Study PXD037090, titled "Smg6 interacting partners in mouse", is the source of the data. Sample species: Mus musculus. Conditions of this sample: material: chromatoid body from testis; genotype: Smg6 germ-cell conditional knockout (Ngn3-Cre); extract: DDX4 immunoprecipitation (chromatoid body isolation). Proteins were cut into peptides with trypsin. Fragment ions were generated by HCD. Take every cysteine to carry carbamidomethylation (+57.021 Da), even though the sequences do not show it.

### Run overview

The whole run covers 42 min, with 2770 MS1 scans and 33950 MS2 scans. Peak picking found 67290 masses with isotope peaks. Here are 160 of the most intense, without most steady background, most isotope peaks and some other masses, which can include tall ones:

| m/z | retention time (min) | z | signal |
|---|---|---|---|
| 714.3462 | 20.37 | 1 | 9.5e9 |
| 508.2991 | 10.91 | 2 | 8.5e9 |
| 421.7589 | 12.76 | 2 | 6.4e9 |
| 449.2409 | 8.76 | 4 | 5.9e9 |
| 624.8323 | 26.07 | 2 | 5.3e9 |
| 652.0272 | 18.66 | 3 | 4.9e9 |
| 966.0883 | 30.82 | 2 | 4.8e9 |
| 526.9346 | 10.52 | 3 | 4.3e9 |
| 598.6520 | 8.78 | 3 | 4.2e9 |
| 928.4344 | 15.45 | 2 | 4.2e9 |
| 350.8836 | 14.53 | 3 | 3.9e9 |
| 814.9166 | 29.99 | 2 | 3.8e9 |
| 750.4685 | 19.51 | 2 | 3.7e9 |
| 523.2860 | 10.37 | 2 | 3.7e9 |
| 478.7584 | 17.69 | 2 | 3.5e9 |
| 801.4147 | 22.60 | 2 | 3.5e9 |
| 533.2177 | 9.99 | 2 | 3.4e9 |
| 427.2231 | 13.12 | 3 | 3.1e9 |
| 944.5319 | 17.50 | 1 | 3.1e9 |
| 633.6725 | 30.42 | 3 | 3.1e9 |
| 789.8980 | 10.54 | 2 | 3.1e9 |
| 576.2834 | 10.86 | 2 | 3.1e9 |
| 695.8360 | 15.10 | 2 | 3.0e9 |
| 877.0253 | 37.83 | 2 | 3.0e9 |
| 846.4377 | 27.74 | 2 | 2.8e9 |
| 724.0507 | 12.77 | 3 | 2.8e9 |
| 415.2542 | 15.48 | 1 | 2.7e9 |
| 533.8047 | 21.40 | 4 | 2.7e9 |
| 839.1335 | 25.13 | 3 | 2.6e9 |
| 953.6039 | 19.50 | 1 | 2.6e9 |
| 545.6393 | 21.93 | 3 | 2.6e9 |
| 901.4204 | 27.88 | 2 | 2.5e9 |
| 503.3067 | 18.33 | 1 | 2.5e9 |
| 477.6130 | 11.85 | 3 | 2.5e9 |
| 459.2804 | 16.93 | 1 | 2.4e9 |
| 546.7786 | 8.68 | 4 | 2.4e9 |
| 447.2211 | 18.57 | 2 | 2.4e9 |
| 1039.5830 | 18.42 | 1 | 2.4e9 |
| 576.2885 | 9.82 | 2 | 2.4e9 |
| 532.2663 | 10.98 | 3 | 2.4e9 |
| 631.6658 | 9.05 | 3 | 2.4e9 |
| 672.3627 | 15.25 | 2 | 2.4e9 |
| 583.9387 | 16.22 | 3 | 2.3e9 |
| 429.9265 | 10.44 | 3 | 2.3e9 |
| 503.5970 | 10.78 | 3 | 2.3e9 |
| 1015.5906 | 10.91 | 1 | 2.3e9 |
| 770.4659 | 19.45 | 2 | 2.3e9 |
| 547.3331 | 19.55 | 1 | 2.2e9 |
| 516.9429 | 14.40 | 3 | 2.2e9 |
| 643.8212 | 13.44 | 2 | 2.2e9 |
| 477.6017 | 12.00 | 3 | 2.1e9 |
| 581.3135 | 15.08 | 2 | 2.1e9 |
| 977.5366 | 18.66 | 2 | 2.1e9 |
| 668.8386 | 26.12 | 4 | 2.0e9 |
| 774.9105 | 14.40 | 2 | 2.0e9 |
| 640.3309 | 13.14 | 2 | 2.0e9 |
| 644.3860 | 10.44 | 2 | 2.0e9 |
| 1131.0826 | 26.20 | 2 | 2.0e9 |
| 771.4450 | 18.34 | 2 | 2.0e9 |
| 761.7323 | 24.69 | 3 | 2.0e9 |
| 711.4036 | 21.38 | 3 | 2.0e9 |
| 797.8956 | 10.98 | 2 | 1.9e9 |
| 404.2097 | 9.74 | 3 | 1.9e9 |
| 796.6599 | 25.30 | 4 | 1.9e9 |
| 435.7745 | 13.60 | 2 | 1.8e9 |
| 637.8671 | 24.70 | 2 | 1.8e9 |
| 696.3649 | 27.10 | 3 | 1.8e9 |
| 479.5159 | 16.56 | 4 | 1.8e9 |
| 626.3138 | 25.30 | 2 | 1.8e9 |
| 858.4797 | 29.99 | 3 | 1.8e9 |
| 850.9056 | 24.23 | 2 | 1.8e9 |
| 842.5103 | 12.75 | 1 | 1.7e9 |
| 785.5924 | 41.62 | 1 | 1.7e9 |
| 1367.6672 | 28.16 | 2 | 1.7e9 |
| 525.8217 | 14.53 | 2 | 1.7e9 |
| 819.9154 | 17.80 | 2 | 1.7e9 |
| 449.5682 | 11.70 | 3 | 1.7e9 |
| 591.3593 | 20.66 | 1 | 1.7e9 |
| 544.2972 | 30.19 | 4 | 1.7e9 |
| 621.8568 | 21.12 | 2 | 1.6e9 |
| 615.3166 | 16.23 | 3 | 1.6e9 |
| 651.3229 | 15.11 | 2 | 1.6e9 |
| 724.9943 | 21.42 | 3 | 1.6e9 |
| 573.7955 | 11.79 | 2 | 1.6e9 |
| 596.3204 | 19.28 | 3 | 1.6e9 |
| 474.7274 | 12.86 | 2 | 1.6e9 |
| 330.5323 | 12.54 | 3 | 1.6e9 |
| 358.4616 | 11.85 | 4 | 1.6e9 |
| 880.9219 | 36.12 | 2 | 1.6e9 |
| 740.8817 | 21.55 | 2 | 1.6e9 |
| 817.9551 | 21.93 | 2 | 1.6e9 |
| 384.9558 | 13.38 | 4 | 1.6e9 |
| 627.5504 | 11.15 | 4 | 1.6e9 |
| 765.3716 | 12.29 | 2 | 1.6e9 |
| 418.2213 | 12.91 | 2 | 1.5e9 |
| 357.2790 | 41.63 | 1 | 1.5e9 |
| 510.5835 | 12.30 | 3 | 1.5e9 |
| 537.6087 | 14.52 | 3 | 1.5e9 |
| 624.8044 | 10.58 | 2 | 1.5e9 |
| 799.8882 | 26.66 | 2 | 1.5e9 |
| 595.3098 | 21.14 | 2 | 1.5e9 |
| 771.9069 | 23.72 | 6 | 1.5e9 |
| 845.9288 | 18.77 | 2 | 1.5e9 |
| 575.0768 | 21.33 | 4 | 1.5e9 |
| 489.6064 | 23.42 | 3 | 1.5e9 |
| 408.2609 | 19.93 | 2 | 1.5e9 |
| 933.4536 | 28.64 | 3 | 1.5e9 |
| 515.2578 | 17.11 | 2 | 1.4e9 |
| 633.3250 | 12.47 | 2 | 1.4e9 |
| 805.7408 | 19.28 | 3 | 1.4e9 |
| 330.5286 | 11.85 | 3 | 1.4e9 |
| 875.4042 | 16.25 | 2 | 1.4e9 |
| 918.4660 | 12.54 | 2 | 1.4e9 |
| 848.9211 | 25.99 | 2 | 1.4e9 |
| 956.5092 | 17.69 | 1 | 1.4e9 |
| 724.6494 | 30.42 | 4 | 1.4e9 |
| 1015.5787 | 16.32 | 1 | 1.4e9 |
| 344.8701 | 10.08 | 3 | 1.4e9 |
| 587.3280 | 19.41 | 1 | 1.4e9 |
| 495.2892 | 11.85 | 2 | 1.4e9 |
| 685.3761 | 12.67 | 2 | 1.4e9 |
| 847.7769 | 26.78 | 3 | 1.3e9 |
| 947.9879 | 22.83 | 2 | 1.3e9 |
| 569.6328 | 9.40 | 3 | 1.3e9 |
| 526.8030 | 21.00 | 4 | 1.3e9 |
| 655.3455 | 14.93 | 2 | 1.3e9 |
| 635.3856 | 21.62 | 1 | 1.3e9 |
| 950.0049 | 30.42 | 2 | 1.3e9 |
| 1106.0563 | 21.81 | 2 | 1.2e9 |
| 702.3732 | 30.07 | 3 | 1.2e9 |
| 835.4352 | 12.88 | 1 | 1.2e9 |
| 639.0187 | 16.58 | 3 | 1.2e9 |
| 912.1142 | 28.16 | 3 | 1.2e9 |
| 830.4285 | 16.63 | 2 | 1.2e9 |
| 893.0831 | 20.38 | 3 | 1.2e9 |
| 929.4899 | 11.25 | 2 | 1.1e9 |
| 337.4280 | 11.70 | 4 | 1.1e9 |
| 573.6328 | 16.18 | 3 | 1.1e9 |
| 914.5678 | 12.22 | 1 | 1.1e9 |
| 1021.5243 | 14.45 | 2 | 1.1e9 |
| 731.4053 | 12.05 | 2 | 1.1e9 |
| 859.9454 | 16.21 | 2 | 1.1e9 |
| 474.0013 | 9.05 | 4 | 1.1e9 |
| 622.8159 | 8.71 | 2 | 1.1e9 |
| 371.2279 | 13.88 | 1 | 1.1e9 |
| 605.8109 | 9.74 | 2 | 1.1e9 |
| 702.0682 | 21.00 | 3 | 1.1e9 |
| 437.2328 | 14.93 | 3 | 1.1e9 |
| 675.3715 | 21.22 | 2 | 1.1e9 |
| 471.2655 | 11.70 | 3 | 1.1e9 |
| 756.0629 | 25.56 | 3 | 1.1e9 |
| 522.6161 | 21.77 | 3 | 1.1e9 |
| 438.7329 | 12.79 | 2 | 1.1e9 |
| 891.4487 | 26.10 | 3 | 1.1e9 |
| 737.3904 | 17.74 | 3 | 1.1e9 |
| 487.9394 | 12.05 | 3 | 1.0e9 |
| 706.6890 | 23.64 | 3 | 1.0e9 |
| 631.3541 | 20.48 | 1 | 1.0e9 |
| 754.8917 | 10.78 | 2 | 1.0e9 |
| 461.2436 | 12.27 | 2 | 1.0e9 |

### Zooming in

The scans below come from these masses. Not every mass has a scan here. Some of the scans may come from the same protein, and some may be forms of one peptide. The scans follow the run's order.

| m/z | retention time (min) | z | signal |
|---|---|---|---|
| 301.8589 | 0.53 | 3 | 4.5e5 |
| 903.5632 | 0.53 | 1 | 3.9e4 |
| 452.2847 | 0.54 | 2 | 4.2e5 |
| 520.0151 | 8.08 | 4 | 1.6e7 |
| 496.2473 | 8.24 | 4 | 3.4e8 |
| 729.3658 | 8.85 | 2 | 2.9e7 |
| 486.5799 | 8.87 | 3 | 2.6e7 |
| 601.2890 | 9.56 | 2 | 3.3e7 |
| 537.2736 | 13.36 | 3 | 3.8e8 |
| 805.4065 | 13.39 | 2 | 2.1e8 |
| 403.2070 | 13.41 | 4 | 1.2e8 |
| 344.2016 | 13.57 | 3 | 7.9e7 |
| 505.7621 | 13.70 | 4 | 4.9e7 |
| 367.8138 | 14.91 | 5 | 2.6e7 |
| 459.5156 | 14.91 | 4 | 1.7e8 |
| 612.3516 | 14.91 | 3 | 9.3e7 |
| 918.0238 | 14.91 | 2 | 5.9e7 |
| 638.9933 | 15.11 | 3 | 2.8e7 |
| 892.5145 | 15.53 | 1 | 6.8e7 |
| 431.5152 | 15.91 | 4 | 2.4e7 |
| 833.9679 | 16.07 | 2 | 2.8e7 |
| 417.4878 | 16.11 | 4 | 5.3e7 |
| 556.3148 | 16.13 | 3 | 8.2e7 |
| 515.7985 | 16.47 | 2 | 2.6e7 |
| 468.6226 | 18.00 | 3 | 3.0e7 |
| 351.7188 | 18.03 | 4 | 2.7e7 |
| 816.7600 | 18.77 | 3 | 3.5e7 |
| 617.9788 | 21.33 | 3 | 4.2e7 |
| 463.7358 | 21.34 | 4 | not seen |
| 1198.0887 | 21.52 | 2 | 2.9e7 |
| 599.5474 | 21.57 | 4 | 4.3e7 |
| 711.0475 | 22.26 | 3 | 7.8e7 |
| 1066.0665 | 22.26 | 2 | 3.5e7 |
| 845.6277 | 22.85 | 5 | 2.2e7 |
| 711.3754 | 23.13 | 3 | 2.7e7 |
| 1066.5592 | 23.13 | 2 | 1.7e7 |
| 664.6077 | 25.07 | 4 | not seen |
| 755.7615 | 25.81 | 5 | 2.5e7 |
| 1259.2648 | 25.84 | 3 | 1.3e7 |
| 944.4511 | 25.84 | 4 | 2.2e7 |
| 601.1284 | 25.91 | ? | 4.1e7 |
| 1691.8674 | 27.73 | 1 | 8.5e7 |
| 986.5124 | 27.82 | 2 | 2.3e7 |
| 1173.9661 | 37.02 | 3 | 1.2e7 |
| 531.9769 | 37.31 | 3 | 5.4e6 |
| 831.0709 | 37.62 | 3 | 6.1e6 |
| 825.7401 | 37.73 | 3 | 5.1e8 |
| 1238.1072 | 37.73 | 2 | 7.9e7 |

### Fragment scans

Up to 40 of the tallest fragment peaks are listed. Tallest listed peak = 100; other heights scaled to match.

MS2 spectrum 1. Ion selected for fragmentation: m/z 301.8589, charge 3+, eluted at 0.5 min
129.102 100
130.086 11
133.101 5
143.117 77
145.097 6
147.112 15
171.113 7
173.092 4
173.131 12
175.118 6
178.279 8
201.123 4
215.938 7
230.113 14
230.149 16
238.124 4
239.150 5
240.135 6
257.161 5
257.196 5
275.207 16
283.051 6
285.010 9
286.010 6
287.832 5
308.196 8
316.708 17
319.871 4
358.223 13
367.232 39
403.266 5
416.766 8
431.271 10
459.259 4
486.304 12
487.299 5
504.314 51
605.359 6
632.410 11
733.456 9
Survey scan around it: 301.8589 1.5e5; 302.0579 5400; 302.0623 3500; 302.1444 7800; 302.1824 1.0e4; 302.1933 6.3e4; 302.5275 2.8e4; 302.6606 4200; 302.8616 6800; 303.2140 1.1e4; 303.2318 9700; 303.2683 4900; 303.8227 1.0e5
Candidate: AVTKTQKK
Probability correct: 0.99
What each peak is:
y1 +K 147.112
y2 +K 275.207
y3 +Q 403.266
y4 +T 504.314
y5 +K 632.410
y5++ 316.708
y6 +T 733.456
y6++ 367.232
y7++ +V 416.766
b2 +AV 171.113
y1-H2O 129.102
y1-NH3 130.086
y2-H2O 257.196
y4-H2O 486.304
y5-NH3++ 308.196
y6-H2O++ 358.223
a2 143.117
internal-VT 201.123
internal-TQ 230.113
internal-TK 230.149
internal-QK 257.161
internal-TKTQ 459.259

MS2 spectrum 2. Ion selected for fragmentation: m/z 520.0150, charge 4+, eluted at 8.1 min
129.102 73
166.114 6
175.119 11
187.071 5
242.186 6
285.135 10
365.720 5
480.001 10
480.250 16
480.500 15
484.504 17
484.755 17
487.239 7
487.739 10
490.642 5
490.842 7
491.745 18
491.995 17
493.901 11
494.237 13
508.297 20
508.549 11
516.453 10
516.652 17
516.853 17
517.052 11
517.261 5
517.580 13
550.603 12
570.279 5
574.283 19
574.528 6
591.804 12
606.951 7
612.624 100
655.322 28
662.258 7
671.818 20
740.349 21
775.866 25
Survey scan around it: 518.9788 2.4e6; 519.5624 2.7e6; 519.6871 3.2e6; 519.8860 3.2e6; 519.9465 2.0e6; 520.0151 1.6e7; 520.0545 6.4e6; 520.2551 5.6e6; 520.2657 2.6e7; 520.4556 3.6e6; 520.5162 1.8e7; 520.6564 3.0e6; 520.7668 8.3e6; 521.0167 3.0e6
Candidate: LKDAVAHCHEADRNTALR
Probability correct: 0.99
What each peak is:
y1 +R 175.119
y6++ 365.720
y10++ 591.804
y11++ +C 671.818
y12++ +H 740.349
y12+++ 493.901
y13++ +A 775.866
y13+++ 517.580
y14+++ +V 550.603
y15+++ +A 574.283
y16+++ +D 612.624
y17+++ +K 655.322
y17++++ 491.745
b2 +LK 242.186
internal-DA 187.071
y17++++ isotope 491.995
y12+++ isotope 494.237

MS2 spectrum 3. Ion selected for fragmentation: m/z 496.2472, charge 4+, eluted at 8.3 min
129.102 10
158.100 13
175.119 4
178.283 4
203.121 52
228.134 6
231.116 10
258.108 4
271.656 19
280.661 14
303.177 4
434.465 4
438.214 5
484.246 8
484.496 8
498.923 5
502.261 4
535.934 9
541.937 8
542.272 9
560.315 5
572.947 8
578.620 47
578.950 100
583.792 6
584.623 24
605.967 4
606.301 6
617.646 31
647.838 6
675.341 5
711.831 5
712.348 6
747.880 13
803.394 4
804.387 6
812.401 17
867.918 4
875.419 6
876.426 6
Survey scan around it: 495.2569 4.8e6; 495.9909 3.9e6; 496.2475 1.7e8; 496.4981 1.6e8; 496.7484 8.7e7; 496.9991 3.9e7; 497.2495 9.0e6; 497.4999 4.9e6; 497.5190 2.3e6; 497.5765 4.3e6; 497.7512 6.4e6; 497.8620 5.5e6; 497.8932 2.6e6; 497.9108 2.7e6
Candidate: no confident match

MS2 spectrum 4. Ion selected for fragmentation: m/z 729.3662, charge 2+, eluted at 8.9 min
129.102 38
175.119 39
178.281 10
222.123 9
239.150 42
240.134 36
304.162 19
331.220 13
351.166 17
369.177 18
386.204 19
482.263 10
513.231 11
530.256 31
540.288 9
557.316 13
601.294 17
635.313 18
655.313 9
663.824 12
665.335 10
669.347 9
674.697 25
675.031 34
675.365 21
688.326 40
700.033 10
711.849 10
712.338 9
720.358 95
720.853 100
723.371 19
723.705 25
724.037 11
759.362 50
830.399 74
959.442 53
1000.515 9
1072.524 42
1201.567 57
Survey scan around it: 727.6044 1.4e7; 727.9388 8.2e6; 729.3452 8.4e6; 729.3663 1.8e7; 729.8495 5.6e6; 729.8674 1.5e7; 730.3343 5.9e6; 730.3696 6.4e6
Candidate: QKELEAASAPEER
Probability correct: 0.99
What each peak is:
y1 +R 175.119
y2 +E 304.162
y4 +PE 530.256
y5 +A 601.294
y6 +S 688.326
y7 +A 759.362
y8 +A 830.399
y9 +E 959.442
y10 +L 1072.524
y11 +E 1201.567
y12++ +K 665.335
b3 +QKE 386.204
y4-NH3 513.231
b2-H2O 239.150
b2-NH3 240.134
b3-NH3 369.177
b4-NH3 482.263
parent-H2O++ 720.358
parent-NH3++ 720.853

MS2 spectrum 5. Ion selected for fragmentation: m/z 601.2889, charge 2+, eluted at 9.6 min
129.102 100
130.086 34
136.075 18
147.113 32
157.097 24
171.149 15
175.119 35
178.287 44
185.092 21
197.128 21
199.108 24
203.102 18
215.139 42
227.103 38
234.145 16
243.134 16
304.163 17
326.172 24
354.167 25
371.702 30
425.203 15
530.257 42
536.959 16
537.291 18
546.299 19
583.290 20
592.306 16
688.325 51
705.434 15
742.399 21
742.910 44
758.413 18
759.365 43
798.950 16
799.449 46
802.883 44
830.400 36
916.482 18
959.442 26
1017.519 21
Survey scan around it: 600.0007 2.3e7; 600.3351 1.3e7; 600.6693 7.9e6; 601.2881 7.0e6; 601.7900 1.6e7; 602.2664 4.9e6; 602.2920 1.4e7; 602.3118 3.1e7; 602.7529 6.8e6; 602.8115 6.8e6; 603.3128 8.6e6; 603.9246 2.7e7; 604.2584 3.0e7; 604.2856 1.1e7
Relative to scan 4, this peptide measures about 256.15 Da lighter. Shared peaks include that scan's y1, y2, y4, y6, y7, y8 and y9.
Candidate: ELEAASAPEER
Probability correct: 0.99
What each peak is:
y1 +R 175.119
y2 +E 304.163
y4 +PE 530.257
y6 +SA 688.325
y7 +A 759.365
y8 +A 830.400
y9 +E 959.442
b2 +EL 243.134
b3-H2O 354.167
b4-H2O 425.203
a2 215.139

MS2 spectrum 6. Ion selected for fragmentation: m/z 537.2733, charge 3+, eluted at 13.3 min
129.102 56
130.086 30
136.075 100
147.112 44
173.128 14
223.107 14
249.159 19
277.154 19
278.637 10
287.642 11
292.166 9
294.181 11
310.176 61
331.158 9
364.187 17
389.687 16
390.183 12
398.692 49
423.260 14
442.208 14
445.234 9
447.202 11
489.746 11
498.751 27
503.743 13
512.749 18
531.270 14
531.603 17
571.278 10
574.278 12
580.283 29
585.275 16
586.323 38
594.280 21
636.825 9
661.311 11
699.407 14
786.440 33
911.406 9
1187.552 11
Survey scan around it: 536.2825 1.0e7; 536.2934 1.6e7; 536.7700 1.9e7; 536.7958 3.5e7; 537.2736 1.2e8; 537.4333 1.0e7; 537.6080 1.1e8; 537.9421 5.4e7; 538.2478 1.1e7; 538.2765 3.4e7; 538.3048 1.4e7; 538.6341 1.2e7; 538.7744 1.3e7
Candidate: CRKESYSIYIYK
Probability correct: 0.99
What each peak is:
y1 +K 147.112
y2 +Y 310.176
y3 +I 423.260
y4 +Y 586.323
y5 +I 699.407
y6 +S 786.440
b3 +CRK 445.234
b4 +E 574.278
b4++ 287.642
b5 +S 661.311
b5++ 331.158
b7 +YS 911.406
b8++ +I 512.749
b9 +Y 1187.552
b9++ 594.280
y1-H2O 129.102
y1-NH3 130.086
y2-H2O 292.166
b4-H2O++ 278.637
b7-H2O++ 447.202
b8-H2O++ 503.743
b9-H2O++ 585.275
parent-H2O+++ 531.270
parent-NH3+++ 531.603
internal-IY-CO 249.159
internal-IY 277.154
internal-YSI 364.187
imm. Y 136.075

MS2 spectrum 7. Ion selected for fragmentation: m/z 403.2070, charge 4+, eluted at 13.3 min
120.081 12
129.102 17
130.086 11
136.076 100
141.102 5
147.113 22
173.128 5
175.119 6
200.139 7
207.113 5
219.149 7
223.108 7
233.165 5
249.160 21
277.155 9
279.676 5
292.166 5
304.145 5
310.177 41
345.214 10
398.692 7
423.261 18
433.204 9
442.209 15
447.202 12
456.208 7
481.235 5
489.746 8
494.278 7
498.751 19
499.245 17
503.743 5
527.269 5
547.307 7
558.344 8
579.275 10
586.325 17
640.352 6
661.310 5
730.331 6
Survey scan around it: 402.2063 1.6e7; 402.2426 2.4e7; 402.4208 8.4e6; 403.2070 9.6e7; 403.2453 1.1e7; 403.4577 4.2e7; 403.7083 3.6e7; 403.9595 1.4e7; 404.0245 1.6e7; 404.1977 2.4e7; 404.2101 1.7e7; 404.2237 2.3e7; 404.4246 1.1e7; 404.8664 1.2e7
Same neutral mass as scan 6, in a different charge state and at about the same time. The peaks in common include scan 6's b5, y1, y2, y3 and y4.
Candidate: CRKESYSIYIYK
Probability correct: 0.99
What each peak is:
y1 +K 147.113
y2 +Y 310.177
y3 +I 423.261
y4 +Y 586.325
b5 661.310
b7++ +YS 456.208
y1-H2O 129.102
y1-NH3 130.086
y2-H2O 292.166
b7-H2O++ 447.202
b8-H2O++ 503.743
internal-IY-CO 249.160
internal-IY 277.155
imm. Y 136.076

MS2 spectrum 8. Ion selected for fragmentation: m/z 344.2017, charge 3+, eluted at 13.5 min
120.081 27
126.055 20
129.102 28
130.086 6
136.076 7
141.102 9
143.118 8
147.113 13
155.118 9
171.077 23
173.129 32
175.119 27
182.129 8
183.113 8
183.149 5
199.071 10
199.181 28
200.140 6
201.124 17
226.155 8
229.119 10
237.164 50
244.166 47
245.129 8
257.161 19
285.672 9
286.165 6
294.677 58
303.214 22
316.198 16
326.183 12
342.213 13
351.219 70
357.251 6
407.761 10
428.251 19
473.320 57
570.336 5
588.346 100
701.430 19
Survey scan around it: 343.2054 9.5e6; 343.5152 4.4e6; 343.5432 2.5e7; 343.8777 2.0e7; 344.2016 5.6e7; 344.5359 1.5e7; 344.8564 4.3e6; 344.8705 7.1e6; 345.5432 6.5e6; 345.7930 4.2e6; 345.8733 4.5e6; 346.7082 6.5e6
Candidate: ESLIDGIKR
Probability correct: 0.75
Other contenders: ESILDGLKR, probability 0.25
What each peak is, assuming the first:
y1 +R 175.119
y2 +K 303.214
y4 +GI 473.320
y4++ 237.164
y5 +D 588.346
y5++ 294.677
y6 +I 701.430
y6++ 351.219
y7++ +L 407.761
y3-NH3++ 200.140
y5-H2O 570.336
y5-H2O++ 285.672
y5-NH3++ 286.165
y6-H2O++ 342.213
b2-H2O 199.071
internal-SL-CO 173.129
internal-SL-H2O 183.113
internal-SL 201.124
internal-ID 229.119

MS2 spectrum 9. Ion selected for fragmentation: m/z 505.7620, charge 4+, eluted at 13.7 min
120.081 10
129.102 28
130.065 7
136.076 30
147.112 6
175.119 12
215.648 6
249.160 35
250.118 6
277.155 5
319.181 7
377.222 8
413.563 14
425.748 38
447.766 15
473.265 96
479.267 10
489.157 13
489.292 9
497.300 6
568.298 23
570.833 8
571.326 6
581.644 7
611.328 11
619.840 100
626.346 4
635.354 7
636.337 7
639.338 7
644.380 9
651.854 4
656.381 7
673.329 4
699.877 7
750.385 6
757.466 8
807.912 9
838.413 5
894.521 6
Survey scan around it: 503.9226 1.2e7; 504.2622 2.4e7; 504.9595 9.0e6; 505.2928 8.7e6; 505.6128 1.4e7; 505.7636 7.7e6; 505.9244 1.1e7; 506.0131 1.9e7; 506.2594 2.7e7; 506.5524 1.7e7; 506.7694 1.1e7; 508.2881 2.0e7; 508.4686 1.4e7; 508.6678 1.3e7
Candidate: NYKSEEEFVHINNKLR
Probability correct: 0.99
What each peak is:
y1 +R 175.119
y5 644.380
y6 +I 757.466
y7 +H 894.521
y7++ 447.766
y8++ +V 497.300
y9++ +F 570.833
y10++ +E 635.354
y11++ +E 699.877
y13++ +SE 807.912
y14+++ +K 581.644
y10-H2O++ 626.346
a2 250.118
imm. F 120.081
imm. Y 136.076

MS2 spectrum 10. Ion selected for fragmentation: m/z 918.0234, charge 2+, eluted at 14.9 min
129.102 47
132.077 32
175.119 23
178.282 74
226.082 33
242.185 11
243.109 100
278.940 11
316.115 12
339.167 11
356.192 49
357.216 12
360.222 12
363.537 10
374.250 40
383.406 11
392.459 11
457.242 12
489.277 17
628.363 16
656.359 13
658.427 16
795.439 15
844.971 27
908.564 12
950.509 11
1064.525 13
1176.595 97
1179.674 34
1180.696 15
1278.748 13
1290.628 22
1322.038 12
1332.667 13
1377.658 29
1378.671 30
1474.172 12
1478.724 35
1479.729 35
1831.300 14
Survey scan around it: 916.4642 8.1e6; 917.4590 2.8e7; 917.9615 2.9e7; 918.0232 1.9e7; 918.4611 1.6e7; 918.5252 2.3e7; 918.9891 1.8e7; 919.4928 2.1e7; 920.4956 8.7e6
Candidate: KLDEAVAEAHLGKLNVK
Probability correct: 0.99
What each peak is:
y3 +NVK 360.222
y6 +GKL 658.427
y8 +HL 908.564
y11 +AEA 1179.674
y12 +V 1278.748
b2 +KL 242.185
b3 +D 357.216
b6 +EAV 656.359
b10 1064.525
b15++ 795.439
b16++ +V 844.971
y1-H2O 129.102
a6 628.363

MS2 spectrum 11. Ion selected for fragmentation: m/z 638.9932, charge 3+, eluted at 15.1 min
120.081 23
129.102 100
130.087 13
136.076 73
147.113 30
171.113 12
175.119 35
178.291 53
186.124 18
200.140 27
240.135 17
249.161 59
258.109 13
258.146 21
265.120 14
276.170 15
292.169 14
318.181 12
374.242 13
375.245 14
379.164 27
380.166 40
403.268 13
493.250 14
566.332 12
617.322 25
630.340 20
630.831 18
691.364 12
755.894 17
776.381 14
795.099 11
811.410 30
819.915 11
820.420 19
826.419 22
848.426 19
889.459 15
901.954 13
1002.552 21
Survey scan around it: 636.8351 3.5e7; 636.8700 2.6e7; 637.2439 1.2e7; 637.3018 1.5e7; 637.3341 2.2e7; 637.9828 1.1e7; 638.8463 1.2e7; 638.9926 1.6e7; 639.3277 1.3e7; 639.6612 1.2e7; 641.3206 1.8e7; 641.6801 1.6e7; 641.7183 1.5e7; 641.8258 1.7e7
Candidate: LYQEKDALQEMYKQK
Probability correct: 0.99
What each peak is:
y1 +K 147.113
y3 +KQ 403.268
y4 +Y 566.332
y6 +EM 826.419
y11++ 691.364
y12++ +E 755.894
y13++ +Q 819.915
b7 848.426
y1-H2O 129.102
y1-NH3 130.087
y2-NH3 258.146
y13-NH3++ 811.410
a2 249.161
a7 820.420
imm. Y 136.076

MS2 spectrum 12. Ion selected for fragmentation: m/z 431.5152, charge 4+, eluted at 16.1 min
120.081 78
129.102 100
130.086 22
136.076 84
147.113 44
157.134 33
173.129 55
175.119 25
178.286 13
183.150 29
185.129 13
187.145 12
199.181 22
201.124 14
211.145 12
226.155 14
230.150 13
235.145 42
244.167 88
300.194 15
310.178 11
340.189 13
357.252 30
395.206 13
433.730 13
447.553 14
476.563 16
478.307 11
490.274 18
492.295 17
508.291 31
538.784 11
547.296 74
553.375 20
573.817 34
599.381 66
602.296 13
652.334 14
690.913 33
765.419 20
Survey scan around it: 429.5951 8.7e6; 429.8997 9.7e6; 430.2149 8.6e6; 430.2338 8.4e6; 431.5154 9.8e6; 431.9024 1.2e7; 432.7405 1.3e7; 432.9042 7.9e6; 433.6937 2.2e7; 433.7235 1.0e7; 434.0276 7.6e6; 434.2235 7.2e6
Candidate: ITKPTIDEKIQLVPK
Probability correct: 0.60
Other contenders: something unlisted, probability 0.40
What each peak is:
y1 +K 147.113
y2 +P 244.167
b12++ 690.913
y1-H2O 129.102
y1-NH3 130.086
y2-H2O 226.155
a2 187.145

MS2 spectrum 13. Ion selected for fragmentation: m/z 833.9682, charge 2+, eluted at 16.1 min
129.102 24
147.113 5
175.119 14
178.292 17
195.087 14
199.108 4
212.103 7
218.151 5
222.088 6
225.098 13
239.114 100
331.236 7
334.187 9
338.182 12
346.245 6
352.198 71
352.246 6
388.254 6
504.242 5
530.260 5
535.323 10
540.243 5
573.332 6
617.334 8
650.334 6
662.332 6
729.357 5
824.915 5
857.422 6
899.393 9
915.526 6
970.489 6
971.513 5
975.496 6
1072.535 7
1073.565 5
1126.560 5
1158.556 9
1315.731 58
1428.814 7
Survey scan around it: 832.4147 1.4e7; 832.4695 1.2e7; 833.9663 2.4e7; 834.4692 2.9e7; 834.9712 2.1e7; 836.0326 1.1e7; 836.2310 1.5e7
Candidate: THLPGFVEQAGALKAK
Probability correct: 0.90
What each peak is:
y1 +K 147.113
y2 +A 218.151
y3 +K 346.245
y9 915.526
y13 1315.731
y14 +L 1428.814
b2 +TH 239.114
b3 +L 352.198
y1-H2O 129.102
b3-H2O 334.187
internal-FVEQ 504.242
internal-PGFVE 530.260

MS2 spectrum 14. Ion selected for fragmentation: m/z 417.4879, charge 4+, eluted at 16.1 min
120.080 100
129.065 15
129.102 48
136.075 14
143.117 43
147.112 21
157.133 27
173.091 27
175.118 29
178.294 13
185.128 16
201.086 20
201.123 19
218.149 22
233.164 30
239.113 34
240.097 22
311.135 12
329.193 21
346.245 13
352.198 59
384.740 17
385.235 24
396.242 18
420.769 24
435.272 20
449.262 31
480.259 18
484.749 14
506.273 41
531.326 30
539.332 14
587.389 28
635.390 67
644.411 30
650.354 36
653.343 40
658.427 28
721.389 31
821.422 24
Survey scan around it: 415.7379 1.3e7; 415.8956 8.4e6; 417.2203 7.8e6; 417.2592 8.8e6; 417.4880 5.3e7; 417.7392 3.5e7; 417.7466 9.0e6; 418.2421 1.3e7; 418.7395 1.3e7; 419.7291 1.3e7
Same neutral mass as scan 13, in a different charge state and at about the same time. Recurring here: scan 13's b2, b3, y1, y2 and y3.
Candidate: THLPGFVEQAGALKAK
Probability correct: 0.99
What each peak is:
y1 +K 147.112
y2 +A 218.149
y3 +K 346.245
y6 +GAL 587.389
y7 +A 658.427
b2 +TH 239.113
b3 +L 352.198
b5 +PG 506.273
b6 +F 653.343
y1-H2O 129.102
y2-NH3 201.123
y8-NH3++ 385.235
y9-H2O++ 449.262
internal-AG 129.065
internal-AL-CO 157.133
internal-AL 185.128
imm. F 120.080

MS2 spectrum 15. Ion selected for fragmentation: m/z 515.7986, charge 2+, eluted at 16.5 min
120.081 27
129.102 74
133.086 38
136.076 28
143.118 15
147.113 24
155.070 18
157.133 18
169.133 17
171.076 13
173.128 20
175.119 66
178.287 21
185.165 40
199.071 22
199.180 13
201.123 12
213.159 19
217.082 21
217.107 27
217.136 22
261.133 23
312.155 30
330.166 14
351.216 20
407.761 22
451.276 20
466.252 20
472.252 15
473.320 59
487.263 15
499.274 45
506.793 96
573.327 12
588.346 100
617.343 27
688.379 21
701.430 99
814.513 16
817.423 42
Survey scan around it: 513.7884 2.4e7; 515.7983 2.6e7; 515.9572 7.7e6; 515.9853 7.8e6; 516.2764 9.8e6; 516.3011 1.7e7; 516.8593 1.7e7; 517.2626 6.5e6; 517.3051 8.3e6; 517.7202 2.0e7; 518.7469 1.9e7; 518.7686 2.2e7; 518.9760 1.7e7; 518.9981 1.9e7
Candidate: ESLIDGIKR
Probability correct: 0.75
Other contenders: ESILDGLKR, probability 0.25
What each peak is, assuming the first:
y1 +R 175.119
y4 +GIK 473.320
y5 +D 588.346
y6 +I 701.430
y6++ 351.216
y7 +L 814.513
y7++ 407.761
y8++ +S 451.276
b2 +ES 217.082
b3 +L 330.166
b2-H2O 199.071
b3-H2O 312.155
parent-H2O++ 506.793
internal-SL-CO 173.128
internal-SL 201.123

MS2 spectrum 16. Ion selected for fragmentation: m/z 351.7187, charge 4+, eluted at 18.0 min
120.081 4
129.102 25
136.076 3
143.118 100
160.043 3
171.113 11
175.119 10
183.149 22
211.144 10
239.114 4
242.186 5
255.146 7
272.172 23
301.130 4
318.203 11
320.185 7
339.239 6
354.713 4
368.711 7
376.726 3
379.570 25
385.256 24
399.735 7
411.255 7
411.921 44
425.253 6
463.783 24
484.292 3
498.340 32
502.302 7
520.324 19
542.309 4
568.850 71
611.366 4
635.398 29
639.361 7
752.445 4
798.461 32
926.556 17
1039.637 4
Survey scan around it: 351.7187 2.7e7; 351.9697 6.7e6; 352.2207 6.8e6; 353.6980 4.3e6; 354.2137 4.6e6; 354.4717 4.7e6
Candidate: GLPPLKYHLLPR
Probability correct: 0.99
What each peak is:
y1 +R 175.119
y2 +P 272.172
y3 +L 385.256
y4 +L 498.340
y5 +H 635.398
y5++ 318.203
y6 +Y 798.461
y6++ 399.735
y7 +K 926.556
y7++ 463.783
y8 +L 1039.637
y8++ 520.324
y9++ +P 568.850
y9+++ 379.570
y10+++ +P 411.921
b2 +GL 171.113
y2-NH3 255.146
a2 143.118
internal-LP-CO 183.149
internal-LP 211.144
internal-LK 242.186
internal-YH 301.130
internal-PLK 339.239
internal-PLKY 502.302
internal-LKYH 542.309
internal-PLKYH 639.361
internal-PLKYHL 752.445
imm. Y 136.076

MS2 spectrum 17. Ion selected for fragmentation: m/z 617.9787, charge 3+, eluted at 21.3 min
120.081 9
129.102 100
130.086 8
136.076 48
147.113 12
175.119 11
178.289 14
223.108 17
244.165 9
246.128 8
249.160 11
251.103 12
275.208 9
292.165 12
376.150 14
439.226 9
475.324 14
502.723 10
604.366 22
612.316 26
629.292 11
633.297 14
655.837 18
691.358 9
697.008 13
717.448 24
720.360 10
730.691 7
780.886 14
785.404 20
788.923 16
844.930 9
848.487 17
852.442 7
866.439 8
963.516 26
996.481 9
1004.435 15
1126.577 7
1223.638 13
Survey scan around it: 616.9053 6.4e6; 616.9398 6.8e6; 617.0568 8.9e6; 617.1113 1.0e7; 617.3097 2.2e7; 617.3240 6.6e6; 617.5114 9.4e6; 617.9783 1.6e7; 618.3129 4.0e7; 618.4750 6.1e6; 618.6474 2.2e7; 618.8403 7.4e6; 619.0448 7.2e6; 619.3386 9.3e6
Candidate: YKSYSPYDMLESIKK
Probability correct: 0.99
What each peak is:
y1 +K 147.113
y2 +K 275.208
y4 +SI 475.324
y5 +E 604.366
y6 +L 717.448
y7 +M 848.487
y8 +D 963.516
y9 +Y 1126.577
y10 +P 1223.638
y10++ 612.316
y11++ +S 655.837
y13++ +SY 780.886
y14++ +K 844.930
b2 +YK 292.165
b5 +SYS 629.292
b8 +PYD 1004.435
b8++ 502.723
y1-H2O 129.102
y1-NH3 130.086
internal-SY-CO 223.108
internal-SY 251.103
internal-PYD 376.150
imm. Y 136.076

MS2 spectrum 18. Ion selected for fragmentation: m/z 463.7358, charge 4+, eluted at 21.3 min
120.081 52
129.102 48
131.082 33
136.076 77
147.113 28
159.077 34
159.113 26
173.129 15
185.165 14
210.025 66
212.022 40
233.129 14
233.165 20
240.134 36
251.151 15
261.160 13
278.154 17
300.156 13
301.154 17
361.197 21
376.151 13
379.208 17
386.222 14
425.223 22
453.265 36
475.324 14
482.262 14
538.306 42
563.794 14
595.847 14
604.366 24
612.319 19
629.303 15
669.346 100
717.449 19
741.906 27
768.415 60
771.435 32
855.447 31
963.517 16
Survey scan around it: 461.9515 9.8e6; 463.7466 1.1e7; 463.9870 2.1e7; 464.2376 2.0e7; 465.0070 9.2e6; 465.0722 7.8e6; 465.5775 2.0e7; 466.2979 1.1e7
The same neutral mass as scan 17, in a different charge state and at about the same time. Shared peaks include scan 17's y1, y4, y5, y6, y8 and y10++.
Candidate: YKSYSPYDMLESIKK
Probability correct: 0.99
What each peak is:
y1 +K 147.113
y4 +SIK 475.324
y4+++ 159.113
y5 +E 604.366
y6 +L 717.449
y8 +DM 963.517
y8++ 482.262
y9++ +Y 563.794
y10++ +P 612.319
y1-H2O 129.102
internal-PYD 376.151
imm. Y 136.076
Another precursor seems to contribute: ASVMLFMK [z=2] - b2 159.077, y2 278.154, y3 425.223, y4 538.306, y5 669.346, y6 768.415, y7 855.447

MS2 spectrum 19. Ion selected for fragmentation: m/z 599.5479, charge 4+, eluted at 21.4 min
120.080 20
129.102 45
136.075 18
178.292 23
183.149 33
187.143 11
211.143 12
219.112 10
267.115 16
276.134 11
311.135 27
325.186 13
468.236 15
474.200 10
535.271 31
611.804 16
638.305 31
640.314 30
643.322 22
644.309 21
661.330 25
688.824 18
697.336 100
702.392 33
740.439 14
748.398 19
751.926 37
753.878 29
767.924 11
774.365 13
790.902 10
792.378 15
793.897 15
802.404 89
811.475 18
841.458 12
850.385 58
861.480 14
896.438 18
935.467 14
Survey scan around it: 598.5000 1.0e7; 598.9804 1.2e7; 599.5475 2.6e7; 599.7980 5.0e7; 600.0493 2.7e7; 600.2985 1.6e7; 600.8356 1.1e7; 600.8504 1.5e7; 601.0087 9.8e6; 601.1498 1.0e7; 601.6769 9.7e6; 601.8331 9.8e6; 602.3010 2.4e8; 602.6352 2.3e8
Candidate: QAQYLGMPINGPFKPDHYRY
Probability correct: 0.90
What each peak is:
y4 638.305
y6 +PD 850.385
y9++ +PFK 611.804
y10++ +G 640.314
y11++ +N 697.336
y12++ +I 753.878
y13++ +P 802.404
y13+++ 535.271
y15++ +GM 896.438
b6 661.330
b7 +M 792.378
y11-NH3++ 688.824
y13-NH3++ 793.897
b3-NH3 311.135
b4-NH3 474.200
b6-H2O 643.322
b6-NH3 644.309
b7-H2O 774.365
internal-PI-CO 183.149
internal-PI 211.143
internal-PIN 325.186
imm. F 120.080
imm. Y 136.075

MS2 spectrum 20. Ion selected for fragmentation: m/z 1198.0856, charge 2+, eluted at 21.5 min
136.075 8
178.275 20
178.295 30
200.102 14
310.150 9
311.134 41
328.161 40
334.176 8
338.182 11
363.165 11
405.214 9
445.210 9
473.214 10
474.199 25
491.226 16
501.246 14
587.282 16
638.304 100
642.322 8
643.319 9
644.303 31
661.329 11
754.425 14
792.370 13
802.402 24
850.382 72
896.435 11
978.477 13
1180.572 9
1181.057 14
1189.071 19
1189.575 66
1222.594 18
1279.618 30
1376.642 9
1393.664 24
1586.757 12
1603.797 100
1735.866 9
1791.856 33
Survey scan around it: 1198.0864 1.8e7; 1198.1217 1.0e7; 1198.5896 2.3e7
The same neutral mass as scan 19, at another charge and at about the same time. Recurring here: scan 19's b6, b7, y4, y6, y13++ and y15++.
Candidate: QAQYLGMPINGPFKPDHYRY
Probability correct: 0.99
What each peak is:
y2 +RY 338.182
y3 +Y 501.246
y4 +H 638.304
y6 +PD 850.382
y7 +K 978.477
y9 +PF 1222.594
y10 +G 1279.618
y11 +N 1393.664
y13 +PI 1603.797
y13++ 802.402
y15 +GM 1791.856
y15++ 896.435
b2 +QA 200.102
b3 +Q 328.161
b4 +Y 491.226
b6 +LG 661.329
b7 +M 792.370
y11-NH3 1376.642
b3-H2O 310.150
b3-NH3 311.134
b4-H2O 473.214
b4-NH3 474.199
b5-NH3 587.282
b6-H2O 643.319
b6-NH3 644.303
parent-H2O++ 1189.071
parent-NH3++ 1189.575
internal-YLG 334.176
internal-AQY 363.165
internal-QYL 405.214
imm. Y 136.075

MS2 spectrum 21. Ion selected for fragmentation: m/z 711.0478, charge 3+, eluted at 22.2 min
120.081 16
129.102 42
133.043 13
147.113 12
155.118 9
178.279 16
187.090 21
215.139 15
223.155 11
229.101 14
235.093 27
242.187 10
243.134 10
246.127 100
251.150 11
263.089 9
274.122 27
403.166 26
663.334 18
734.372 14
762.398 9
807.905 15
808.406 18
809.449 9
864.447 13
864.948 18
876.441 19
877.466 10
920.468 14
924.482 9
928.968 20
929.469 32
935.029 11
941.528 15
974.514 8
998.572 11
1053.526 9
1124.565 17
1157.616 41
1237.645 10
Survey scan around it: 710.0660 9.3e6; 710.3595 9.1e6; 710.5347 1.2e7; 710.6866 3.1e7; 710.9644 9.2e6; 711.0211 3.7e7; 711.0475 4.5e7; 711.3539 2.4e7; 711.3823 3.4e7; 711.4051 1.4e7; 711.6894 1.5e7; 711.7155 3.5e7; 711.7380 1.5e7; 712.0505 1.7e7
Candidate: MMSNGILKVPAINVNDSVTK
Probability correct: 0.90
What each peak is:
y1 +K 147.113
y6 663.334
y7 +V 762.398
y8 +N 876.441
y11 +PAI 1157.616
y18++ 935.029
b2 +MM 263.089
b9 974.514
y1-H2O 129.102
a2 235.093
Another precursor seems to contribute: CLELFTELAEDKENYKK [z=3] - b2 274.122, b3 403.166, y6 809.449, y7 924.482, y8 1053.526, y9 1124.565, y10 1237.645

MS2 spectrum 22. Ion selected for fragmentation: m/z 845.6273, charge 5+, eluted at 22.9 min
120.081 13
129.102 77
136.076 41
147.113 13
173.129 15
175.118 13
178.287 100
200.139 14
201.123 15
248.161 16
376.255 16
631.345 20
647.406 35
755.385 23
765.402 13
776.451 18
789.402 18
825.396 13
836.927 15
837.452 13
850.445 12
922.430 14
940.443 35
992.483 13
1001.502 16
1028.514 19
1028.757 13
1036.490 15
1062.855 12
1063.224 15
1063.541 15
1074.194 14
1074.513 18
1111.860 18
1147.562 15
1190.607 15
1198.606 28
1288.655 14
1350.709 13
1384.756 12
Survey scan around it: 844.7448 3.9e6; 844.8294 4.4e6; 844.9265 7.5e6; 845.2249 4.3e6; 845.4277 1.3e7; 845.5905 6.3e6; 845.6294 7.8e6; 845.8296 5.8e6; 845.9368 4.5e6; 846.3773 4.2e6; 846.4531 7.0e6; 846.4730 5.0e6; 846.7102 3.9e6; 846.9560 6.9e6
Candidate: LSLEGDHSTPPSAYGSVKPYTNFDAERDALNIETAVKTK isolated at M+2
Probability correct: 0.60
Other contenders: something unlisted, probability 0.40
What each peak is:
y1 +K 147.113
y2 +T 248.161
y3 +K 376.255
y6 +TAV 647.406
y7 +E 776.451
y21++ 1198.606
b2 +LS 201.123
b9 940.443
b31+++ 1111.860
y1-H2O 129.102
b9-H2O 922.430
a2 173.129
imm. F 120.081
imm. Y 136.076

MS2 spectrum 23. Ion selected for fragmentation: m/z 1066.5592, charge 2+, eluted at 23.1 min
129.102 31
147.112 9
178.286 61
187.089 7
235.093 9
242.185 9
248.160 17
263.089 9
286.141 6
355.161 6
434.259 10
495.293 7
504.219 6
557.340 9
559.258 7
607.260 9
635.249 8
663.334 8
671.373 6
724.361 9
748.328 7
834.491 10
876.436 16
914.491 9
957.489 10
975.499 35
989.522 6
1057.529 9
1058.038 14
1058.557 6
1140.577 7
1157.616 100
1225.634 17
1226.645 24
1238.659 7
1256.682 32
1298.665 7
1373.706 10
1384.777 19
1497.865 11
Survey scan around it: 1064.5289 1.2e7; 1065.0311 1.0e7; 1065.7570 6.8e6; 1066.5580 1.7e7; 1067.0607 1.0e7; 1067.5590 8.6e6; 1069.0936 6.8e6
Relative to scan 21, the neutral mass is about 0.98 Da heavier. The peaks in common include that scan's b2, y1, y6 and y11. Moved by the same mass: that scan's b9 to 975.499.
Candidate: MMSN[Deamidated]GILKVPAINVNDSVTK
Probability correct: 0.95
What each peak is:
y1 +K 147.112
y2 +T 248.160
y4 +SV 434.259
y6 +ND 663.334
y9 +INV 989.522
y11 +PA 1157.616
y13 +KV 1384.777
y14 +L 1497.865
y16++ +GI 834.491
b2 +MM 263.089
b6 635.249
b7 +L 748.328
b8 +K 876.436
b9 +V 975.499
b12 +PAI 1256.682
y1-H2O 129.102
y11-NH3 1140.577
b9-H2O 957.489
b12-H2O 1238.659
a2 235.093
a6 607.260
parent-NH3++ 1058.038
internal-LK 242.185
internal-N[Deamidated]GI 286.141
internal-PAINV 495.293

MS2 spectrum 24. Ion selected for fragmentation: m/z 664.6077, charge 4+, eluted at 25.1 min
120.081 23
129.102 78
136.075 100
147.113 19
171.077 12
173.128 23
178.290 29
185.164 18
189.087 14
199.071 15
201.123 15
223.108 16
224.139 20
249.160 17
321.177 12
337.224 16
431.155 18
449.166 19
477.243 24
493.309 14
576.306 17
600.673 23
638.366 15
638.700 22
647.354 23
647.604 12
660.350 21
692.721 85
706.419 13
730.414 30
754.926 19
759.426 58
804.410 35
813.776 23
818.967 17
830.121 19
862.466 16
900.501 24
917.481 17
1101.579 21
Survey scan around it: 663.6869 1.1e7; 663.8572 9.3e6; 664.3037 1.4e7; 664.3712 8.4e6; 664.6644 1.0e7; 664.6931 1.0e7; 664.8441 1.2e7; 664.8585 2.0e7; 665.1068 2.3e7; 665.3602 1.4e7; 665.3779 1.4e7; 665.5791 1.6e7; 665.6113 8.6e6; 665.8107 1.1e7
Candidate: ESYSIYIYKVLKQVHPDTGISSK
Probability correct: 0.99
What each peak is:
y1 +K 147.113
y3 +SS 321.177
y8 804.410
y14++ 754.926
y15++ +K 818.967
y16++ +Y 900.501
y16+++ 600.673
y17+++ +I 638.366
y18+++ +Y 692.721
y19+++ +I 730.414
y20+++ +S 759.426
y21+++ +Y 813.776
y1-H2O 129.102
b2-H2O 199.071
b4-H2O 449.166
a2 189.087
parent-NH3++++ 660.350
internal-SI-CO 173.128
internal-SI 201.123
imm. Y 136.075
y17+++ isotope 638.700

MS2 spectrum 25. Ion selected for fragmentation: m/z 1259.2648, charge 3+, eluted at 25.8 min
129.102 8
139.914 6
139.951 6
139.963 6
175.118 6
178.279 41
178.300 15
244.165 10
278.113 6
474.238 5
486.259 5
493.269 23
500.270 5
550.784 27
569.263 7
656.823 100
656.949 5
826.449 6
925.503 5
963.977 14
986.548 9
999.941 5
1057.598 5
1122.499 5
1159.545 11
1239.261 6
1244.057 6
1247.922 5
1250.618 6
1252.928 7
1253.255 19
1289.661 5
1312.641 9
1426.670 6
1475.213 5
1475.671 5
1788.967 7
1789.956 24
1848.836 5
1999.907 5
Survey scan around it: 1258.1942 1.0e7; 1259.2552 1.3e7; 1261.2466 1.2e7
Candidate: ALDRLQEVPHEGPMCDLLWSDPDDRGGWGISPR isolated at M+1
Probability correct: 0.90
What each peak is:
y1 +R 175.118
y9++ 493.269
y10++ +D 550.784
y12 +PD 1312.641
y12++ 656.823
y17++ 963.977
y22++ 1244.057
b7 826.449
b8 +V 925.503
b16 1848.836
parent-H2O+++ 1252.928
parent-NH3+++ 1253.255

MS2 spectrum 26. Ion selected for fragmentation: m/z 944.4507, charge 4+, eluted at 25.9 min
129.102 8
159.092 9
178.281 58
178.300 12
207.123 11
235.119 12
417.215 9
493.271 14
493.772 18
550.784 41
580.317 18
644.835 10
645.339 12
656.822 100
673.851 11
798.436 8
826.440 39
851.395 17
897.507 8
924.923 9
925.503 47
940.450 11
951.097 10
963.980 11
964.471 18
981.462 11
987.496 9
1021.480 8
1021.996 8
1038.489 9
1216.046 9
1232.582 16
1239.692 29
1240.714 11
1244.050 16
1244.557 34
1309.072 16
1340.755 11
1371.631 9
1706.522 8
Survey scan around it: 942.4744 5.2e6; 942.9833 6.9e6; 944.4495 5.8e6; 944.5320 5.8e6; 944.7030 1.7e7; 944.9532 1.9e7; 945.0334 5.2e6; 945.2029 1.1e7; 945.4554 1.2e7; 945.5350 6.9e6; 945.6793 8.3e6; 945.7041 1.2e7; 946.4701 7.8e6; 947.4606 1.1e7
Candidate: ALDRLQEVPHEGPMCDLLWSDPDDRGGWGISPR
Probability correct: 0.90
What each peak is:
y9++ 493.271
y10++ +D 550.784
y12++ +PD 656.822
y17++ 963.980
y18++ +D 1021.480
y22++ 1244.050
b7 826.440
b8 +V 925.503
b10++ +PH 580.317
b11++ +E 644.835
b16++ 924.923
b17++ +L 981.462
internal-PH-CO 207.123
internal-PH 235.119
imm. W 159.092
b11++ isotope 645.339
y22++ isotope 1244.557

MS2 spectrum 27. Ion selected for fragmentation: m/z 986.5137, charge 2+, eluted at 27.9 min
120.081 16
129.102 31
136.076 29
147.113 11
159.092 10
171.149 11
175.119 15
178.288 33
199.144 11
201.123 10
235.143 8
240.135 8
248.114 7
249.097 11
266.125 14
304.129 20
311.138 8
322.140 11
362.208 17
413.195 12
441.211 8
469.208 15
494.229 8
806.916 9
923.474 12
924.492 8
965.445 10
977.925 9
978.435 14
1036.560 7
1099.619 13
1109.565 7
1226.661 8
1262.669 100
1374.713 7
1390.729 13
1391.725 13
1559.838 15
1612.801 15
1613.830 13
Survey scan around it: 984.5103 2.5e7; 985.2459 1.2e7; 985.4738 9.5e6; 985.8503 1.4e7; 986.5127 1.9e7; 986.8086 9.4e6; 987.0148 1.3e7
Candidate: ASYFLQPELTTSQLAFR
Probability correct: 0.90
What each peak is:
y1 +R 175.119
y11 1262.669
y12 +Q 1390.729
b3 +ASY 322.140
b4 +F 469.208
b3-H2O 304.129
a4 441.211
imm. F 120.081
imm. Y 136.076
y12 isotope 1391.725

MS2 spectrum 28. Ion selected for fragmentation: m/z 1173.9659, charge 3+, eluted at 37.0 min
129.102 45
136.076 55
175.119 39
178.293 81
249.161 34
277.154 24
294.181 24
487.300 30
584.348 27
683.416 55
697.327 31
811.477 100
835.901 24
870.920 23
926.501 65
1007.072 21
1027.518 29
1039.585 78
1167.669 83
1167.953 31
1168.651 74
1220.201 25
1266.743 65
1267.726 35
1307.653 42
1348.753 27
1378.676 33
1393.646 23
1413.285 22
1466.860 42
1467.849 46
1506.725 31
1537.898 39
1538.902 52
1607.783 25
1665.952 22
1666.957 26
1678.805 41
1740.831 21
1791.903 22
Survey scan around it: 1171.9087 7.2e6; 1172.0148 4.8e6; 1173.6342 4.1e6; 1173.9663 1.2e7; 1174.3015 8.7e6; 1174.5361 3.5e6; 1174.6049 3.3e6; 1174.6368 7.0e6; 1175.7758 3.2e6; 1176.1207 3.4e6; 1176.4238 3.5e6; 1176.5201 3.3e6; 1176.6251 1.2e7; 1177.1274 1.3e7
Candidate: YLDSDTEKELQALYALQASIVKLDQPANLLR isolated at M+1
Probability correct: 0.90
What each peak is:
y1 +R 175.119
y6 683.416
y7 +Q 811.477
y8 +D 926.501
y9 +L 1039.585
y10 +K 1167.669
y10++ 584.348
y11 +V 1266.743
y13 +SI 1466.860
y14 +A 1537.898
y15 +Q 1665.952
y18++ +YAL 1007.072
b2 +YL 277.154
b12 1393.646
b12++ 697.327
b13 +L 1506.725
b15 +YA 1740.831
b15++ 870.920
a2 249.161
parent-NH3+++ 1167.953
imm. Y 136.076
y14 isotope 1538.902
y15 isotope 1666.957

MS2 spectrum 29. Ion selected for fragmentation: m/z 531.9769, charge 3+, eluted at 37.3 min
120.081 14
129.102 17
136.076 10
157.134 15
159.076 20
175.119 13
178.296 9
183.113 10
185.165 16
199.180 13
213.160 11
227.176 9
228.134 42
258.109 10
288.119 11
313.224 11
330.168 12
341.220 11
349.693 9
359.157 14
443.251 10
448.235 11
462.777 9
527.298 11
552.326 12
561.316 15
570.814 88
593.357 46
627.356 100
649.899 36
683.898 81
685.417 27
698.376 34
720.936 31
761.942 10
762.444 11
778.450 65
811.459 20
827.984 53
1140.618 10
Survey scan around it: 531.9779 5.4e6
Candidate: AGVLLSEILHLLCR
Probability correct: 0.99
What each peak is:
y1 +R 175.119
y3 +LC 448.235
y4 +L 561.316
y5 +H 698.376
y5++ 349.693
y6 +L 811.459
y7++ +I 462.777
y8++ +E 527.298
y9 +S 1140.618
y9++ 570.814
y10++ +L 627.356
y11++ +L 683.898
y13++ +GV 761.942
b3 +AGV 228.134
b4 +L 341.220
a4 313.224
internal-VL-CO 185.165
internal-LL-CO 199.180
internal-VL 213.160
internal-LL 227.176
internal-LSE 330.168
internal-LLSE 443.251
y13++ isotope 762.444

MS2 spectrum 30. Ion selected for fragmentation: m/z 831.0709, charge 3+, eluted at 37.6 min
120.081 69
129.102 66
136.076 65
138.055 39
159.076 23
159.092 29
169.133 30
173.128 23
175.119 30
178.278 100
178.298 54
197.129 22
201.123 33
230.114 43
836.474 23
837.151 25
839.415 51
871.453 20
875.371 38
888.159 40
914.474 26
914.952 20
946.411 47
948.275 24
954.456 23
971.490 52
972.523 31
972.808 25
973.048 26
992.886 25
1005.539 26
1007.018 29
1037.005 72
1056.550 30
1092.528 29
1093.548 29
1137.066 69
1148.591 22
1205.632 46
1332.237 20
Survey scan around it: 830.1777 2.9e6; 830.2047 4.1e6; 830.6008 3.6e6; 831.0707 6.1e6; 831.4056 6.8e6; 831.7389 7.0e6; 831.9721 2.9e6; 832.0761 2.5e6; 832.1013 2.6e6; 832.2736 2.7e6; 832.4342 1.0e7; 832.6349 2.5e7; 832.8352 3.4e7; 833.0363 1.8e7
Candidate: AM[Oxidation]SIMNSFVTDIFERIASEASR
Probability correct: 0.90
What each peak is:
y1 +R 175.119
y16++ 914.474
y17++ +N 971.490
y18++ +M 1037.005
y19++ +I 1093.548
y20++ +S 1137.066
imm. F 120.081

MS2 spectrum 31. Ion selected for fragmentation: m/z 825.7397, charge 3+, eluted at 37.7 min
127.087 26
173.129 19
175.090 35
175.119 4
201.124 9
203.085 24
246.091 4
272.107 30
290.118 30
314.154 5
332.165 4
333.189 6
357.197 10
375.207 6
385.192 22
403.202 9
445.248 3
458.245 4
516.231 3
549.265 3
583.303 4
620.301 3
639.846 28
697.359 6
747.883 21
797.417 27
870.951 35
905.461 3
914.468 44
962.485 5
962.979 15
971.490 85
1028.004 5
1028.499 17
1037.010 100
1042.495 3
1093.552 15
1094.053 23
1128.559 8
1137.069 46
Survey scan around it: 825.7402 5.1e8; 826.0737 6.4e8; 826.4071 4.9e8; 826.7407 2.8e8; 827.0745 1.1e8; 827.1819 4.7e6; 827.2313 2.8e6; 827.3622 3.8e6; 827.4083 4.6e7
Relative to scan 30, this peptide measures about 15.99 Da lighter. Shared peaks include that scan's y1, y16++, y17++, y18++, y19++ and y20++.
Candidate: AMSIMNSFVTDIFERIASEASR
Probability correct: 0.99
What each peak is:
y1 +R 175.119
y3 +AS 333.189
y5 +SE 549.265
y6 +A 620.301
y8++ +RI 445.248
y10++ +FE 583.303
y11++ +I 639.846
y12++ +D 697.359
y13++ +T 747.883
y14++ +V 797.417
y15++ +F 870.951
y16++ +S 914.468
y17++ +N 971.490
y18++ +M 1037.010
y19++ +I 1093.552
y20++ +S 1137.069
b2 +AM 203.085
b3 +S 290.118
b4 +I 403.202
y16-H2O++ 905.461
y17-H2O++ 962.485
y17-NH3++ 962.979
y18-H2O++ 1028.004
y18-NH3++ 1028.499
y20-NH3++ 1128.559
b3-H2O 272.107
b4-H2O 385.192
b5-H2O 516.231
a2 175.090
a4 375.207
internal-SI-CO 173.129
internal-SI 201.124
internal-MN 246.091
internal-MSI-H2O 314.154
internal-MSI 332.165
y19++ isotope 1094.053

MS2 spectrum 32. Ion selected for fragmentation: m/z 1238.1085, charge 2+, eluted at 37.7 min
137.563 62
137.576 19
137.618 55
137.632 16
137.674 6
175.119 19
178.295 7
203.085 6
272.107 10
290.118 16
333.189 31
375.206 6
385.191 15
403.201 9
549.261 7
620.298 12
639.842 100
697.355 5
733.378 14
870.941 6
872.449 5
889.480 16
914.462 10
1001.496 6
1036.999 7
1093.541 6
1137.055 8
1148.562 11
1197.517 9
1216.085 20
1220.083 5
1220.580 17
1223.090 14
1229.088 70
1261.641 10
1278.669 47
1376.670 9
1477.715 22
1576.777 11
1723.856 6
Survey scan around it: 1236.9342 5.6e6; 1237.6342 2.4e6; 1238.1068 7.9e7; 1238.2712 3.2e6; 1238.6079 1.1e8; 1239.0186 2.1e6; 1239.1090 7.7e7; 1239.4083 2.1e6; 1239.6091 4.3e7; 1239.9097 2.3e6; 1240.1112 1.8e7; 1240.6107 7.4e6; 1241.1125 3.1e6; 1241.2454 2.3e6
Same neutral mass as scan 31, in a different charge state and at about the same time. The peaks in common include scan 31's y6, y11++, y12++, y15++, y16++, y18++, y19++ and y20++.
Candidate: AMSIMNSFVTDIFERIASEASR
Probability correct: 0.99
What each peak is:
y1 +R 175.119
y3 +AS 333.189
y5 +SE 549.261
y6 +A 620.298
y7 +I 733.378
y8 +R 889.480
y11 +IFE 1278.669
y11++ 639.842
y12++ +D 697.355
y15++ +FVT 870.941
y16++ +S 914.462
y18++ +MN 1036.999
y19++ +I 1093.541
y20++ +S 1137.055
b2 +AM 203.085
b3 +S 290.118
b4 +I 403.201
b11 1197.517
y8-NH3 872.449
y9-NH3 1001.496
y10-NH3 1148.562
y11-NH3 1261.641
y12-NH3 1376.670
y13-NH3 1477.715
y14-NH3 1576.777
y15-NH3 1723.856
b3-H2O 272.107
b4-H2O 385.191
a4 375.206
parent-H2O++ 1229.088

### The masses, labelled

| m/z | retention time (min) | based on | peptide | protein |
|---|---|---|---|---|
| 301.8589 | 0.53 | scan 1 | AVTKTQKK | H2bc1 |
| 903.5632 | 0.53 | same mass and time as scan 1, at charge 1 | AVTKTQKK | H2bc1 |
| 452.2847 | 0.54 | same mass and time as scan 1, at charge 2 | AVTKTQKK | H2bc1 |
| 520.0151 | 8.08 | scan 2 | LKDAVAHCHEADRNTALR | Ranbp2 |
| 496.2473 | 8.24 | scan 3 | unknown | - |
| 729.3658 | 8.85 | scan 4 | QKELEAASAPEER | Eif4g3 |
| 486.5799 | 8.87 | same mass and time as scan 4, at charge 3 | QKELEAASAPEER | Eif4g3 |
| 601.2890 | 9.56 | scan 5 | ELEAASAPEER | Eif4g3 |
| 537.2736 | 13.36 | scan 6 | CRKESYSIYIYK | H2bc1 |
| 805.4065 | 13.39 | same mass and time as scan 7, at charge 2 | CRKESYSIYIYK | H2bc1 |
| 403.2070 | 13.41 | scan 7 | CRKESYSIYIYK | H2bc1 |
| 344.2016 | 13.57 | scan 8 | ESLIDGIKR (I or L uncertain) | Ahcy (or a close relative) |
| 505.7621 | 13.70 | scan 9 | NYKSEEEFVHINNKLR | Kars1 |
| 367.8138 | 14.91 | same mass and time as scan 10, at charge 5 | KLDEAVAEAHLGKLNVK | Ahcy |
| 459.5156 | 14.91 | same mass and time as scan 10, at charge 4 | KLDEAVAEAHLGKLNVK | Ahcy |
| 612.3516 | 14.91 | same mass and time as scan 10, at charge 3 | KLDEAVAEAHLGKLNVK | Ahcy |
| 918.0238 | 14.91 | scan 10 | KLDEAVAEAHLGKLNVK | Ahcy |
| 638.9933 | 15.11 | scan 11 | LYQEKDALQEMYKQK | Agpat3 |
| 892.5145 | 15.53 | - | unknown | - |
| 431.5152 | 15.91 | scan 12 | ITKPTIDEKIQLVPK (uncertain) | Eif4g3, if the peptide is right |
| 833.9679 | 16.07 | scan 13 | THLPGFVEQAGALKAK | Prdx5 |
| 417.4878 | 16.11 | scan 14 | THLPGFVEQAGALKAK | Prdx5 |
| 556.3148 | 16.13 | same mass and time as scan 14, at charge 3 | THLPGFVEQAGALKAK | Prdx5 |
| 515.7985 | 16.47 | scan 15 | ESLIDGIKR (I or L uncertain) | Ahcy (or a close relative) |
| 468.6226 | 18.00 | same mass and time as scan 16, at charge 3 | GLPPLKYHLLPR | Agpat3 |
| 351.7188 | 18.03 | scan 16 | GLPPLKYHLLPR | Agpat3 |
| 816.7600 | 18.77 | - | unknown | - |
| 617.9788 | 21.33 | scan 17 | YKSYSPYDMLESIKK | Anxa2 |
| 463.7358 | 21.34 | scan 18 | YKSYSPYDMLESIKK | Anxa2 |
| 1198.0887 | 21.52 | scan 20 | QAQYLGMPINGPFKPDHYRY | Ahcy |
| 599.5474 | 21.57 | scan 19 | QAQYLGMPINGPFKPDHYRY | Ahcy |
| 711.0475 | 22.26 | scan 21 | MMSNGILKVPAINVNDSVTK | Ahcy |
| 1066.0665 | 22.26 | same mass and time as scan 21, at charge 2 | MMSNGILKVPAINVNDSVTK | Ahcy |
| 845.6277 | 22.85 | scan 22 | LSLEGDHSTPPSAYGSVKPYTNFDAERDALNIETAVKTK isolated at M+2 (uncertain) | Anxa2, if the peptide is right |
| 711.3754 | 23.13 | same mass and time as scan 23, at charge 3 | MMSN[Deamidated]GILKVPAINVNDSVTK | Ahcy |
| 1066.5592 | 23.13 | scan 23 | MMSN[Deamidated]GILKVPAINVNDSVTK | Ahcy |
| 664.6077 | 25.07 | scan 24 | ESYSIYIYKVLKQVHPDTGISSK | H2bc1 |
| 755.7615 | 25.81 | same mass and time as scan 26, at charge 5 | ALDRLQEVPHEGPMCDLLWSDPDDRGGWGISPR | Ppp2ca (or a close relative) |
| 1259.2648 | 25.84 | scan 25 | ALDRLQEVPHEGPMCDLLWSDPDDRGGWGISPR isolated at M+1 | Ppp2ca (or a close relative) |
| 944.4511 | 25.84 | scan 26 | ALDRLQEVPHEGPMCDLLWSDPDDRGGWGISPR | Ppp2ca (or a close relative) |
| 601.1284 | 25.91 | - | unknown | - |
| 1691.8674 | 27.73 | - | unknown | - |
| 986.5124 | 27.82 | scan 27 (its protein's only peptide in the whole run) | ASYFLQPELTTSQLAFR | Nphp1 (rests on one peptide) |
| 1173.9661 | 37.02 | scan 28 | YLDSDTEKELQALYALQASIVKLDQPANLLR isolated at M+1 | Eif4g3 |
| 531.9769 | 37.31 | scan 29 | AGVLLSEILHLLCR | Eif4g3 |
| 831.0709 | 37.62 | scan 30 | AM[Oxidation]SIMNSFVTDIFERIASEASR | H2bc1 |
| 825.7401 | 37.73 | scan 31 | AMSIMNSFVTDIFERIASEASR | H2bc1 |
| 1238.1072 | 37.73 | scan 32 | AMSIMNSFVTDIFERIASEASR | H2bc1 |

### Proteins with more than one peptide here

- Scans 1, 6, 7, 24, 30, 31 and 32: 4 peptides of Histone H2B type 1-A (H2bc1, P70696). These scans cover residues 19-26 and 34-81 of its 127 residues.
- Scans 4, 5, 28 and 29: 4 peptides of Eukaryotic translation initiation factor 4 gamma 3 (Eif4g3, Q80XI3). These scans cover residues 854-866, 1346-1359 and 1493-1523 of its 1579 residues. Scan 12 may belong here too.
- Scans 8, 10, 15, 19, 20, 21 and 23: 4 peptides of Adenosylhomocysteinase (Ahcy, P50247). These scans cover residues 167-186, 197-205, 389-405 and 413-432 of its 432 residues. 1 of the peptides could also come from a close relative.
- Scans 11 and 16: 2 peptides of 1-acyl-sn-glycerol-3-phosphate acyltransferase gamma (Agpat3, Q9D517). These scans cover residues 196-207 and 277-291 of its 376 residues.